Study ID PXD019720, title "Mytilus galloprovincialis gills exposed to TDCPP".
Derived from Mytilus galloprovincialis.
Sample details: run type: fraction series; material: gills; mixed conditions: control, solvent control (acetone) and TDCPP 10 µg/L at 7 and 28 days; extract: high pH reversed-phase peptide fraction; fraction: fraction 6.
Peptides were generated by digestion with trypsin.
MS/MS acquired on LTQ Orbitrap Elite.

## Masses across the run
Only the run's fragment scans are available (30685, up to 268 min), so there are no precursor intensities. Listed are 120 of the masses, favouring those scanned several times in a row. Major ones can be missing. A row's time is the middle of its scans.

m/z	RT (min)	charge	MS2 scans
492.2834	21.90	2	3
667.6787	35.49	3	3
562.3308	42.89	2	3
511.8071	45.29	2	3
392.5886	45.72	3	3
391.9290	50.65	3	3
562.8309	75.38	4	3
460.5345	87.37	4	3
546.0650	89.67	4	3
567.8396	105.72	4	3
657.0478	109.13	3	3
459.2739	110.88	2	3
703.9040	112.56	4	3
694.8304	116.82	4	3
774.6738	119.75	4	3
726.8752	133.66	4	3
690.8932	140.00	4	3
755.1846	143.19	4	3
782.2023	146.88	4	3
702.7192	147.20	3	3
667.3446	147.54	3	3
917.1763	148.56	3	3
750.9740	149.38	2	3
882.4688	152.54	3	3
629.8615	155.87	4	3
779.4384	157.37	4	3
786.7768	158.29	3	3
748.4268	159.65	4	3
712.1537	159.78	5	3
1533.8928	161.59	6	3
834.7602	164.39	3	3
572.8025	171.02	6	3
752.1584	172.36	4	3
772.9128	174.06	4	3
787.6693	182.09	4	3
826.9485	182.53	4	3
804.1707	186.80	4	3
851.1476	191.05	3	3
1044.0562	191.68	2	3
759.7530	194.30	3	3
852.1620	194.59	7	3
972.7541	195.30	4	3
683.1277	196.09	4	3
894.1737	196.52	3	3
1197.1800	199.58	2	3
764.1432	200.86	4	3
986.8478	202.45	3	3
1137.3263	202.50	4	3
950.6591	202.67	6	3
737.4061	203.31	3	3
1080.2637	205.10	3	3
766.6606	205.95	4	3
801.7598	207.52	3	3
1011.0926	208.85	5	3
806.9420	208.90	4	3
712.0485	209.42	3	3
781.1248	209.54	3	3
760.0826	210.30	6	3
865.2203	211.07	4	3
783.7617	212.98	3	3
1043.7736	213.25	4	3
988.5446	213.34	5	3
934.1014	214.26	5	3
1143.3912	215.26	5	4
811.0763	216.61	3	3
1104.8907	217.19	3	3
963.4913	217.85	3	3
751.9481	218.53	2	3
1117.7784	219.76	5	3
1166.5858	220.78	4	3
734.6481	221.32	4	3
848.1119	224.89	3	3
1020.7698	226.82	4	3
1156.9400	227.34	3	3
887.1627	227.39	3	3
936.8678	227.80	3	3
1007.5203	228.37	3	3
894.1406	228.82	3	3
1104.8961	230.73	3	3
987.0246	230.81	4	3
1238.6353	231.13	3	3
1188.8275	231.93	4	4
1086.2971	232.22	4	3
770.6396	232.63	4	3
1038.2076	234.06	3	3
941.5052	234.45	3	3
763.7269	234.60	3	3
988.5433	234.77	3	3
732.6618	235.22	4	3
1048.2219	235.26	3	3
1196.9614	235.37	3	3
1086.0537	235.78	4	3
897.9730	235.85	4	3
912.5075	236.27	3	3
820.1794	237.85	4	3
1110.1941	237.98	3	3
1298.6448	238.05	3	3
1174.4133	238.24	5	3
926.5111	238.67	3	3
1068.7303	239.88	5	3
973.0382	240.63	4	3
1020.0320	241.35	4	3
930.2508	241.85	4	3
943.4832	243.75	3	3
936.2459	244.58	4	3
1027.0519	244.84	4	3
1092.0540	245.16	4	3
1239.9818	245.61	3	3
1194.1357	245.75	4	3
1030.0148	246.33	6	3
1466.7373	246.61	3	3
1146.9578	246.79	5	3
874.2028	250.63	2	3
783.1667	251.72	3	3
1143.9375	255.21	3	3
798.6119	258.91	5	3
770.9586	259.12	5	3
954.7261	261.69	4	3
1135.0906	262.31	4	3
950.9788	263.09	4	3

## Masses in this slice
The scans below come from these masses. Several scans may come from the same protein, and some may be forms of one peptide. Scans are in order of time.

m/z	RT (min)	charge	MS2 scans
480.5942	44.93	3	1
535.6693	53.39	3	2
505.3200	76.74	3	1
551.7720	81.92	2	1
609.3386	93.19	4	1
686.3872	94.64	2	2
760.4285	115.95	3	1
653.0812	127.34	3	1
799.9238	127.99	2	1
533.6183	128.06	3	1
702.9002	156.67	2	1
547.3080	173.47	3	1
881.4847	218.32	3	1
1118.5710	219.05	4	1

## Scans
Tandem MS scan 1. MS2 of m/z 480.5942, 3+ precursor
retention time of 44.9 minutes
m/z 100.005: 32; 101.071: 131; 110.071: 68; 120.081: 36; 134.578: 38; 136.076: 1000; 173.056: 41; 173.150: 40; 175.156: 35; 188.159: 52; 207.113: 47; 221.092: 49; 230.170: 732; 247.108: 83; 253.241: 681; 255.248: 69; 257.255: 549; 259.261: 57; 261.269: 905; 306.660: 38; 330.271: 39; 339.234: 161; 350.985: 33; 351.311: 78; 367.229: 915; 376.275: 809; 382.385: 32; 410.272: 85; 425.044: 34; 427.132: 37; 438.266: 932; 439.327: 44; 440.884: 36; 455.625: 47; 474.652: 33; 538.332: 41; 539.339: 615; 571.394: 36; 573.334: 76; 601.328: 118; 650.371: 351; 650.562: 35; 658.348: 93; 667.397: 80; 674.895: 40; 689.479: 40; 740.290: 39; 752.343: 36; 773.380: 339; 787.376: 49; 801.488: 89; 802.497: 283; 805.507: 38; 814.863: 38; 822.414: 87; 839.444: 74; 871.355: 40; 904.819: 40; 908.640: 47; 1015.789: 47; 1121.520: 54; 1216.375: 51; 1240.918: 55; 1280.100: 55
Peak assignments:
- y1, 376.275
- y2, 539.339
- y3, 667.397
- y5, 839.444
- b1, 367.229
- b2, 438.266
- b3, 601.328
- b4, 658.348
- b5, 773.380
- y3-NH3, 650.371
- y5-NH3, 822.414
- a1, 339.234
- a2, 410.272
- a3, 573.334
- int GD, 173.056
- int YG, 221.092
- immonium Q, 101.071
- immonium H, 110.071
- immonium Y, 136.076
- whole tag, 230.170
Rank 1: (tmt)-HAYGDQYK(tmt), probability 99%

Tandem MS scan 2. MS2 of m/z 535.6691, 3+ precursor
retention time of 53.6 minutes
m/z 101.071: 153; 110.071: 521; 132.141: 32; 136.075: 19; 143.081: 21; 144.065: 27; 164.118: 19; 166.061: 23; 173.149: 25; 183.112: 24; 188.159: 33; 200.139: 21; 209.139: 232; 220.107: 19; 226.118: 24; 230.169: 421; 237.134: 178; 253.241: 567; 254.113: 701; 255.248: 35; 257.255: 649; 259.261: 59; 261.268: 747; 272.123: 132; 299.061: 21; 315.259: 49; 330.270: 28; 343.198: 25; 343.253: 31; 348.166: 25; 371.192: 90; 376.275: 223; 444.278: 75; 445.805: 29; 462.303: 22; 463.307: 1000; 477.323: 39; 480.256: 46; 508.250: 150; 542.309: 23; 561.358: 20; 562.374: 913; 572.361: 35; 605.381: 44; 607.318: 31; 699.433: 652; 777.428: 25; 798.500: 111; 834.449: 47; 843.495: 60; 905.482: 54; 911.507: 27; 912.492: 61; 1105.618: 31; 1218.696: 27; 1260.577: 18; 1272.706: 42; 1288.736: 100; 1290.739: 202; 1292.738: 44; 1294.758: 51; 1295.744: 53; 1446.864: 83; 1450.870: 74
Peak assignments:
- y1, 376.275
- y2, 477.323
- y3, 605.381
- y5, 777.428
- y6, 834.449
- y7, 905.482
- b1, 343.253
- a1, 315.259
- immonium Q, 101.071
- whole tag, 230.169
Rank 1: (tmt)-IK(tmt)AGGDQTK(tmt), probability 90%

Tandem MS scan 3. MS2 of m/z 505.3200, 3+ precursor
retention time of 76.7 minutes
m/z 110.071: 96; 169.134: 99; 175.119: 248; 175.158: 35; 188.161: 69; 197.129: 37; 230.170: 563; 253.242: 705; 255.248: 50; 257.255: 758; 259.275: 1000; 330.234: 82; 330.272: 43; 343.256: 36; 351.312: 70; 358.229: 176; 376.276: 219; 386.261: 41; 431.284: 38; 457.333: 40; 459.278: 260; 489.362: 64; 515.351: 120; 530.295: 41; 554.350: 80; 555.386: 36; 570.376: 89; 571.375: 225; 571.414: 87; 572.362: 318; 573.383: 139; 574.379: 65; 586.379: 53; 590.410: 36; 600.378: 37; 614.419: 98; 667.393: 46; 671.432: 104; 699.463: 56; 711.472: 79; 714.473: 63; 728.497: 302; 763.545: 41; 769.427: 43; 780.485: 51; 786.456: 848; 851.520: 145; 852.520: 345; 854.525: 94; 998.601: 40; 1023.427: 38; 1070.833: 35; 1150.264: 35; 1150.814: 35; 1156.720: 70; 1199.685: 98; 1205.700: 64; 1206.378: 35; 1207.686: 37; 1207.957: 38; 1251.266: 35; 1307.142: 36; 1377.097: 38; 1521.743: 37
Peak assignments:
- y1, 175.119
- y4, 728.497
- y8, 1156.720
- b1, 358.229
- b2, 459.278
- b3, 572.362
- b4, 671.432
- b5, 786.456
- y2-NH3, 515.351
- y3-NH3, 614.419
- y4-NH3, 711.472
- b3-H2O, 554.350
- b5-NH3, 769.427
- a1, 330.234
- a2, 431.284
- whole tag, 230.170
Rank 1: (tmt)-QTLVDPVK(tmt)R, probability 90%

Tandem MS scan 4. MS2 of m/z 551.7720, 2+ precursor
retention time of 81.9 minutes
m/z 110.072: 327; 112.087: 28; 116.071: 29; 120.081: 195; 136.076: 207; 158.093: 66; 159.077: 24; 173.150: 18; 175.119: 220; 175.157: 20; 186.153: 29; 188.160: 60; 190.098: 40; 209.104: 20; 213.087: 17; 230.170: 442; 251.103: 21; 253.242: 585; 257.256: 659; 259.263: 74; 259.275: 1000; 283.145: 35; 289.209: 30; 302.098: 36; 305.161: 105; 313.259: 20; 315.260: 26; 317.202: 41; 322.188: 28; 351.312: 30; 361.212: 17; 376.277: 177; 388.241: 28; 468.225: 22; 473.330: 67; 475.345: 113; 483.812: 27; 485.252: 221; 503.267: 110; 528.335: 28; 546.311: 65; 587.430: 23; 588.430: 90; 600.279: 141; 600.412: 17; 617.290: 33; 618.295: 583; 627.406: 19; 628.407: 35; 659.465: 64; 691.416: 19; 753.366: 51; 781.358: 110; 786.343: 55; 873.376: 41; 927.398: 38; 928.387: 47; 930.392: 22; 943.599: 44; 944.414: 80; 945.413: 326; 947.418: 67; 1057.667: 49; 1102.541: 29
Peak assignments:
- y1, 175.119
- y2, 322.188
- y3, 485.252
- y4, 600.279
- y6, 786.343
- b1, 317.202
- b2, 388.241
- b3, 503.267
- b4, 618.295
- b5, 781.358
- y1-NH3, 158.093
- y2-NH3, 305.161
- y3-NH3, 468.225
- a1, 289.209
- a5, 753.366
- parent, 1102.541
- int ADD, 302.098
- immonium R-NH3, 112.087
- immonium F, 120.081
- immonium Y, 136.076
- whole tag, 230.170
Rank 1: (tmt)-SADDYFR, probability 99%

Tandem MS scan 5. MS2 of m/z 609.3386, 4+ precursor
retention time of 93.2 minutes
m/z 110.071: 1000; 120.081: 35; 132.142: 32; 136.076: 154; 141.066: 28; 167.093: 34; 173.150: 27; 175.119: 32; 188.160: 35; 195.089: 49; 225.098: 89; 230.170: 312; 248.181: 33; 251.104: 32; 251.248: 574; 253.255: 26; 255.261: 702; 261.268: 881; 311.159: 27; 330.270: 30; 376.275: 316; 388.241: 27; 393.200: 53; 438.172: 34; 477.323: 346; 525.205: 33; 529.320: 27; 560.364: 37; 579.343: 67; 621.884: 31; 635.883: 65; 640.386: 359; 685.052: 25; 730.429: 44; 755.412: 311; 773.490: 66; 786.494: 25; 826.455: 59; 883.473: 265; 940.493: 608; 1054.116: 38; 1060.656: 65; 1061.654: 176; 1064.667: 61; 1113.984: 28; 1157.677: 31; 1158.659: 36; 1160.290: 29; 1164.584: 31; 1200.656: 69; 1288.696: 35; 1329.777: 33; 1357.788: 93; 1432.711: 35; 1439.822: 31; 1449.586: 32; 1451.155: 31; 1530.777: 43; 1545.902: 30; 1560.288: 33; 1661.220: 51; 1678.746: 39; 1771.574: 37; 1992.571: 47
Peak assignments:
- y1, 376.275
- y2, 477.323
- y3, 640.386
- y4, 755.412
- y5, 826.455
- y6, 883.473
- y7, 940.493
- y9, 1164.584
- b3, 773.490
- b6, 1157.677
- b6^2, 579.343
- b7^2, 635.883
- b8, 1357.788
- int HG-CO, 167.093
- int HG, 195.089
- int SH, 225.098
- immonium H, 110.071
- immonium Y, 136.076
- whole tag, 230.170
Rank 1: (tmt)-GK(tmt)EPWTLSHGGADYTK(tmt), probability 99%

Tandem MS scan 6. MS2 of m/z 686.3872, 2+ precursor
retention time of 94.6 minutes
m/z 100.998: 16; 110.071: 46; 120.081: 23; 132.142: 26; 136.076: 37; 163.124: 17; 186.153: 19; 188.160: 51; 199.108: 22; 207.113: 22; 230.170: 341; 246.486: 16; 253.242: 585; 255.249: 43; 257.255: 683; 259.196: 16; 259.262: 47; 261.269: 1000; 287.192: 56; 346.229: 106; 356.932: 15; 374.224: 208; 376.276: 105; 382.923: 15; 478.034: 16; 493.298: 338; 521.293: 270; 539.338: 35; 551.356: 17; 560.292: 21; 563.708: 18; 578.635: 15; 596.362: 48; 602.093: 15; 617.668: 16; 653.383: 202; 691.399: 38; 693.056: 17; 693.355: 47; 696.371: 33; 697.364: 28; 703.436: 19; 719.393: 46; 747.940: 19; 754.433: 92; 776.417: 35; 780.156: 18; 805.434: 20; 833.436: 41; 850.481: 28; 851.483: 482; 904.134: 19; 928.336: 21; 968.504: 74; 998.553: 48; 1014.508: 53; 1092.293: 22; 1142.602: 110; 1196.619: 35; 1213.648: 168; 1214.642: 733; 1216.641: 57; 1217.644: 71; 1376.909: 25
Peak assignments:
- y1, 376.276
- y2, 539.338
- y3, 596.362
- y4, 653.383
- y5, 754.433
- y6, 851.483
- y7, 998.553
- b1, 287.192
- b2, 374.224
- b3, 521.293
- b5, 719.393
- b6, 776.417
- b7, 833.436
- a1, 259.196
- a2, 346.229
- a3, 493.298
- a5, 691.399
- immonium F, 120.081
- immonium Y, 136.076
- whole tag, 230.170
Rank 1: (tmt)-GSFPTGGYK(tmt), probability 99%

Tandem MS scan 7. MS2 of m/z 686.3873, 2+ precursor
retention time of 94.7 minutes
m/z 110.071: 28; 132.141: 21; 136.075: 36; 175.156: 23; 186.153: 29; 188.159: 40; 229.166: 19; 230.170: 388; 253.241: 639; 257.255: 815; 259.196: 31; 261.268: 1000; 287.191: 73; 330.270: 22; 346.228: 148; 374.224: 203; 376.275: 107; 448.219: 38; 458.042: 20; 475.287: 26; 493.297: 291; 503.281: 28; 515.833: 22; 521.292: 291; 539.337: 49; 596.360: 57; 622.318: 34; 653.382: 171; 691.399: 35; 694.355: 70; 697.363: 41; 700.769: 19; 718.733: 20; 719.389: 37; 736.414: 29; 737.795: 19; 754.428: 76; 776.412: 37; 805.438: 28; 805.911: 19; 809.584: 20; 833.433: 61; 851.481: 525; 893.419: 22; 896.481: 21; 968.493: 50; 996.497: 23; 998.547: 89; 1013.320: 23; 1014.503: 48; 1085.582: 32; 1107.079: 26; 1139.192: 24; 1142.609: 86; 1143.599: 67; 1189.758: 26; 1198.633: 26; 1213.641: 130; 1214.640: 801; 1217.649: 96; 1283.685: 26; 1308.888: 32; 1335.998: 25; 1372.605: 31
Same precursor as scan 6 and at about the same time. Shared peaks include scan 6's b7, y1, y2, y3, y4, y5, y6 and y7.
Peak assignments:
- y1, 376.275
- y2, 539.337
- y3, 596.360
- y4, 653.382
- y5, 754.428
- y6, 851.481
- y7, 998.547
- y8, 1085.582
- b1, 287.191
- b2, 374.224
- b3, 521.292
- b5, 719.389
- b6, 776.412
- b7, 833.433
- b8, 996.497
- y5-H2O, 736.414
- b3-H2O, 503.281
- a1, 259.196
- a2, 346.228
- a3, 493.297
- a5, 691.399
- a7, 805.438
- immonium Y, 136.075
- whole tag, 230.170
Rank 1: (tmt)-GSFPTGGYK(tmt), probability 99%

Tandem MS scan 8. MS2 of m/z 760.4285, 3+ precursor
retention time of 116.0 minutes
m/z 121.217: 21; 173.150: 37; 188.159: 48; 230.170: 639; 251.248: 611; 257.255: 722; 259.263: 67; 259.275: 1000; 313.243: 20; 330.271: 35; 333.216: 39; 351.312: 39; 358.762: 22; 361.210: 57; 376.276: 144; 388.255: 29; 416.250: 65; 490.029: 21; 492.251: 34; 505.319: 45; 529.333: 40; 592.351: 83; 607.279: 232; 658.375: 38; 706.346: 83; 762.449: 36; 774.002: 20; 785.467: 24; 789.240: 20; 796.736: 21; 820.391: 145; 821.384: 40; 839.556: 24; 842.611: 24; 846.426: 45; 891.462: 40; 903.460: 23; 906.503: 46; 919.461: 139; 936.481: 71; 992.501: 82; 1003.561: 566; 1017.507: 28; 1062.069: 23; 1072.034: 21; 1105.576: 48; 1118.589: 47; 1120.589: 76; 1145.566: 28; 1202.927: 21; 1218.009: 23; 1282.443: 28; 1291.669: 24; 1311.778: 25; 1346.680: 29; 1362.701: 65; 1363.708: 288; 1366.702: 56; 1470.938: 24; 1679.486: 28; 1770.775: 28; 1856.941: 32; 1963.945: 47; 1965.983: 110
Peak assignments:
- y1, 376.276
- y2, 505.319
- y3, 592.351
- y5, 762.449
- y7, 906.503
- y8, 1003.561
- b1, 361.210
- b2, 492.251
- b3, 607.279
- b4, 706.346
- b5, 820.391
- b6, 919.461
- a1, 333.216
- a6, 891.462
- whole tag, 230.170
Rank 1: (tmt)-MMDVNVK(tmt)PGSGISEK(tmt), probability 99%
Probable second peptide in the scan: (tmt)-WIEMNNQK(tmt) [z=2] - b2 529.333, b3 658.375, b5 903.460, y6 992.501, b6 1017.507, b7 1145.566

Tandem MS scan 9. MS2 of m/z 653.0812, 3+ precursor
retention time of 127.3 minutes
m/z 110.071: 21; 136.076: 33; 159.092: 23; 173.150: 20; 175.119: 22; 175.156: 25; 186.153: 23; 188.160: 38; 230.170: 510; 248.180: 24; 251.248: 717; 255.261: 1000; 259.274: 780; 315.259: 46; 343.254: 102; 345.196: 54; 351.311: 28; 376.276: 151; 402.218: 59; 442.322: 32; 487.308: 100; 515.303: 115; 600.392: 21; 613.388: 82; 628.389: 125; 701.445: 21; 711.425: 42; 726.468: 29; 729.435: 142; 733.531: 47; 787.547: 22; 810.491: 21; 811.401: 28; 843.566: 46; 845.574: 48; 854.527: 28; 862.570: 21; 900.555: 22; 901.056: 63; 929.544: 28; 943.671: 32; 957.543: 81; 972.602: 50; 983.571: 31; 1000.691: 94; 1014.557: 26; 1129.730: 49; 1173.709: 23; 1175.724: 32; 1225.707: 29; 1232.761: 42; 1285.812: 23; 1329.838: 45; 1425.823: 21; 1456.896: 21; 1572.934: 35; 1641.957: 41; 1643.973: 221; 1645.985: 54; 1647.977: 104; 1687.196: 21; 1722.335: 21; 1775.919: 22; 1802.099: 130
Peak assignments:
- y1, 376.276
- y2, 733.531
- y4, 943.671
- y5, 1000.691
- y6, 1129.730
- y8, 1329.838
- b1, 345.196
- b2, 402.218
- b3, 515.303
- b4, 628.389
- b5, 729.435
- b7, 957.543
- b8, 1014.557
- b5-H2O, 711.425
- b6-H2O, 810.491
- a3, 487.308
- a4, 600.392
- a7, 929.544
- whole tag, 230.170
Rank 1: (tmt)-DGILTVEGPLK(tmt)K(tmt), probability 99%

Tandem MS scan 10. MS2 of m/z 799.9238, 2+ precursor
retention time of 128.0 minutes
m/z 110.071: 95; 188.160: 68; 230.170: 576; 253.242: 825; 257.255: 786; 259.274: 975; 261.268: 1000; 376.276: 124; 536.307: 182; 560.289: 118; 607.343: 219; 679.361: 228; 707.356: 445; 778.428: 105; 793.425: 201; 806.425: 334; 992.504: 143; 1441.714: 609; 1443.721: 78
Peak assignments:
- y1, 376.276
- y2, 536.307
- y3, 607.343
- y4, 793.425
- b4, 560.289
- b5, 707.356
- b6, 806.425
- b7, 992.504
- a5, 679.361
- a6, 778.428
- whole tag, 230.170
Rank 1: (tmt)-SEGGFVWAC(cam)K(tmt), probability 99%

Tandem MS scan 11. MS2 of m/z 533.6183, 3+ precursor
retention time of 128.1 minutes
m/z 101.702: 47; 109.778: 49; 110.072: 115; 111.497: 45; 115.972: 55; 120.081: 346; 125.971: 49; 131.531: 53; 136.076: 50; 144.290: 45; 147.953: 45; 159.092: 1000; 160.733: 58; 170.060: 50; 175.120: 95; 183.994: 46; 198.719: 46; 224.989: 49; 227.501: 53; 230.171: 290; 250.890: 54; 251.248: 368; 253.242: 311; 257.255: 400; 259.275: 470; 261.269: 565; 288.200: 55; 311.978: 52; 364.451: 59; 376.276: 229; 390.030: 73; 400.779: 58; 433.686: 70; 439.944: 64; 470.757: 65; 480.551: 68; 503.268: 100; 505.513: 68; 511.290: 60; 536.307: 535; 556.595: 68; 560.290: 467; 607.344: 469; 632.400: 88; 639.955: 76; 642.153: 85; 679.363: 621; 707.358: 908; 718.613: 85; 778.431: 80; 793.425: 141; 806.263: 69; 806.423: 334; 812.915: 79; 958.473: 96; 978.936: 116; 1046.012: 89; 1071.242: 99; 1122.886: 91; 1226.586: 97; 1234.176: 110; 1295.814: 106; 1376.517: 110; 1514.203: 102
The same neutral mass as scan 10, at another charge and at about the same time. Shared peaks include scan 10's b4, b5, b6, y1, y2, y3 and y4.
Peak assignments:
- y1, 376.276
- y2, 536.307
- y3, 607.344
- y4, 793.425
- b3, 503.268
- b4, 560.290
- b5, 707.358
- b6, 806.423
- a5, 679.363
- a6, 778.431
- immonium F, 120.081
- immonium W, 159.092
- whole tag, 230.171
Rank 1: (tmt)-SEGGFVWAC(cam)K(tmt), probability 99%

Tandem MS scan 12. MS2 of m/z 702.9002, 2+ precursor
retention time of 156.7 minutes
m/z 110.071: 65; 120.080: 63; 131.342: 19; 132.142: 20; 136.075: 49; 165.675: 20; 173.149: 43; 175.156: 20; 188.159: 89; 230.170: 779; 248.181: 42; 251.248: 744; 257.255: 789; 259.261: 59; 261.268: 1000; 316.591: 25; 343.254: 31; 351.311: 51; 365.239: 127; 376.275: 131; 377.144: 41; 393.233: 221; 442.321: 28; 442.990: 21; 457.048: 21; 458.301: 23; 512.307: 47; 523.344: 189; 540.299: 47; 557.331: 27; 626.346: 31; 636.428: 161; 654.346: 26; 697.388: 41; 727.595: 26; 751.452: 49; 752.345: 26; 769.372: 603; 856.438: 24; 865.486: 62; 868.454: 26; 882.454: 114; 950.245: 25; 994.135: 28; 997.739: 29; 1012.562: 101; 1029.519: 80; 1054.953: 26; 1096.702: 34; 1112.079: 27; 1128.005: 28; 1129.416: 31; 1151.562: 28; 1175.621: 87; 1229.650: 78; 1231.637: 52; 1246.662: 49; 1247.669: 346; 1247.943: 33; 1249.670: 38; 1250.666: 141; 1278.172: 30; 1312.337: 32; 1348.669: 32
Peak assignments:
- y1, 376.275
- y2, 523.344
- y3, 636.428
- y4, 751.452
- y5, 865.486
- y6, 1012.562
- b1, 393.233
- b2, 540.299
- b3, 654.346
- b4, 769.372
- b5, 882.454
- b6, 1029.519
- b4-NH3, 752.345
- a1, 365.239
- a2, 512.307
- a3, 626.346
- int FND, 377.144
- immonium F, 120.080
- immonium Y, 136.075
- whole tag, 230.170
Rank 1: (tmt)-YFNDIFK(tmt), probability 99%

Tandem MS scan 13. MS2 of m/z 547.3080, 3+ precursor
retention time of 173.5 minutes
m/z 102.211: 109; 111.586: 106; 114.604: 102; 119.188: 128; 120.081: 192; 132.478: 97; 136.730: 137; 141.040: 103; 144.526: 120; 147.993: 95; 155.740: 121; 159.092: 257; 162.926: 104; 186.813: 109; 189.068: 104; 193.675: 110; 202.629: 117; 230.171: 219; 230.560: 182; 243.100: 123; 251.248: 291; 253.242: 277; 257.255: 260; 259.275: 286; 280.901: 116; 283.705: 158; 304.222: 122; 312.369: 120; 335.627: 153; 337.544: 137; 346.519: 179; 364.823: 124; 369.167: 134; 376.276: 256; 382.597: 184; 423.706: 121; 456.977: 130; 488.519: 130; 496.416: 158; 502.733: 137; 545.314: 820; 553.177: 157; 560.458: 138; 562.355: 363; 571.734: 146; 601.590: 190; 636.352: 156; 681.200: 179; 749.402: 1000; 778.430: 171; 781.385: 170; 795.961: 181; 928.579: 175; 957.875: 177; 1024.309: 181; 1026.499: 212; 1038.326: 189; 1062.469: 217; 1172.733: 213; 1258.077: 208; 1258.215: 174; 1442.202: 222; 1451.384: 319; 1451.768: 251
Peak assignments:
- y1, 376.276
- y2, 562.355
- y4, 778.430
- b3, 545.314
- b5, 749.402
- immonium F, 120.081
- immonium W, 159.092
- whole tag, 230.171
Rank 1: (tmt)-ISDFGLSEWK(tmt), probability 98%

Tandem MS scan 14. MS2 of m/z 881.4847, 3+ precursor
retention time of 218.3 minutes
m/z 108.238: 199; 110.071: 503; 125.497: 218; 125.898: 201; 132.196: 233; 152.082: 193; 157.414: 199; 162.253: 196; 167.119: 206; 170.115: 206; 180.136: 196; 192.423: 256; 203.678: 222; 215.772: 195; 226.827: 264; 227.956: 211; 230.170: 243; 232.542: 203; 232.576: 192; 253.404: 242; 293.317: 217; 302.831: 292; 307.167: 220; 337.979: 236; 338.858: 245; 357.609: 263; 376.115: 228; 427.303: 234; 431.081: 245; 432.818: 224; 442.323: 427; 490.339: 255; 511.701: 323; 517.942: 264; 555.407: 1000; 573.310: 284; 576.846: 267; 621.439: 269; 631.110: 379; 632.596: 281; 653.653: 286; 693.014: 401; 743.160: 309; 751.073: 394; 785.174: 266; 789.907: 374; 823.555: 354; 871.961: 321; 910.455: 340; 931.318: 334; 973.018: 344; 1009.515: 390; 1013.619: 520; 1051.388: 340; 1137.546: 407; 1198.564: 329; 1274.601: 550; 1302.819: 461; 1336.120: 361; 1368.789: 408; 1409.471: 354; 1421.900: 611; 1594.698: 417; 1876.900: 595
Peak assignments:
- y9, 1137.546
- y10, 1274.601
- b2, 442.323
- b3, 555.407
- b7, 1013.619
- immonium H, 110.071
- whole tag, 230.170
Rank 1: (tmt)-LVLPFVDLELHEYDLSIQNR, probability 90%

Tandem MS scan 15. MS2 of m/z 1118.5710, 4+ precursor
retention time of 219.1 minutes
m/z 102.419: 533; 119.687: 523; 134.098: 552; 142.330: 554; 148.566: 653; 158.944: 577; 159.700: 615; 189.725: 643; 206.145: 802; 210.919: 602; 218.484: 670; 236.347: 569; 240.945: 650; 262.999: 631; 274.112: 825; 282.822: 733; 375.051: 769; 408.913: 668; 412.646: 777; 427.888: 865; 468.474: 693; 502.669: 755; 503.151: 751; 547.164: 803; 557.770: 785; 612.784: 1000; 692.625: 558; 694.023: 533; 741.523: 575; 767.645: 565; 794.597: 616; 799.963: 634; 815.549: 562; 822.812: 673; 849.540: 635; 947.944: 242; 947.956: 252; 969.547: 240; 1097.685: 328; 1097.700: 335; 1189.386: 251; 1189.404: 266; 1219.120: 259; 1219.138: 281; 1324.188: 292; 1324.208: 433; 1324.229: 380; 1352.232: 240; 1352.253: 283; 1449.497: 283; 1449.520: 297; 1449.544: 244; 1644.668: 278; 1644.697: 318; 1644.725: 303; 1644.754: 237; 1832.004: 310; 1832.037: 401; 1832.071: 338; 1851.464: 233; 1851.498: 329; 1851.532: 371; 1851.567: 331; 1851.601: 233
Peak assignments: no ion series assigned
Rank 1: no reliable match

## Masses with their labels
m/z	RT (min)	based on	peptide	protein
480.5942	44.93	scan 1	(tmt)-HAYGDQYK(tmt)	isocitrate dehydrogenase (NADP(+)) (A0A8B6C864)
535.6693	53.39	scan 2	(tmt)-IK(tmt)AGGDQTK(tmt)	Na(+)/H(+) exchange regulatory cofactor NHE-RF1 (A0A8B6EU84)
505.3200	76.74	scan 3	(tmt)-QTLVDPVK(tmt)R	Receptor-interacting serine/threonine-protein kinase 1 (A0A8B6D6Q9)
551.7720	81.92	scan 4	(tmt)-SADDYFR	Na(+)/H(+) exchange regulatory cofactor NHE-RF1 (A0A8B6EU84)
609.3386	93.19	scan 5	(tmt)-GK(tmt)EPWTLSHGGADYTK(tmt)	Electron transfer flavoprotein-ubiquinone oxidoreductase (A0A8B6ECM9)
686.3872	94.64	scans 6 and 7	(tmt)-GSFPTGGYK(tmt)	Receptor-interacting serine/threonine-protein kinase 1 (A0A8B6D6Q9)
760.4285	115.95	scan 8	(tmt)-MMDVNVK(tmt)PGSGISEK(tmt)	Receptor-interacting serine/threonine-protein kinase 1 (A0A8B6D6Q9)
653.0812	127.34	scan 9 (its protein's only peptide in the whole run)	(tmt)-DGILTVEGPLK(tmt)K(tmt)	SHSP domain-containing protein (A0A8B6DTY9) (rests on one peptide)
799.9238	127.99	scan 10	(tmt)-SEGGFVWAC(cam)K(tmt)	isocitrate dehydrogenase (NADP(+)) (A0A8B6C864)
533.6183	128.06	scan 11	(tmt)-SEGGFVWAC(cam)K(tmt)	isocitrate dehydrogenase (NADP(+)) (A0A8B6C864)
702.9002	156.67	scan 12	(tmt)-YFNDIFK(tmt)	Receptor-interacting serine/threonine-protein kinase 1 (A0A8B6D6Q9)
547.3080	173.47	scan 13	(tmt)-ISDFGLSEWK(tmt)	Receptor-interacting serine/threonine-protein kinase 1 (A0A8B6D6Q9)
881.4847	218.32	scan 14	(tmt)-LVLPFVDLELHEYDLSIQNR	isocitrate dehydrogenase (NADP(+)) (A0A8B6C864)
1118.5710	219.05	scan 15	no label	-

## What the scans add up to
- Scans 1, 10, 11 and 14: 3 peptides of isocitrate dehydrogenase (NADP(+)) (MGAL_10B082744, A0A8B6C864). These scans cover residues 54-73, 157-164 and 285-294 of its 435 residues.
- Scans 2 and 4: 2 peptides of Na(+)/H(+) exchange regulatory cofactor NHE-RF1 (MGAL_10B090183, A0A8B6EU84). These scans cover residues 403-411 and 418-424 of its 531 residues.
- Scans 3, 6, 7, 8, 12 and 13: 5 peptides of Receptor-interacting serine/threonine-protein kinase 1 (MGAL_10B040088, A0A8B6D6Q9). These scans cover residues 157-166, 407-413, 420-428, 606-614 and 680-694 of its 1051 residues.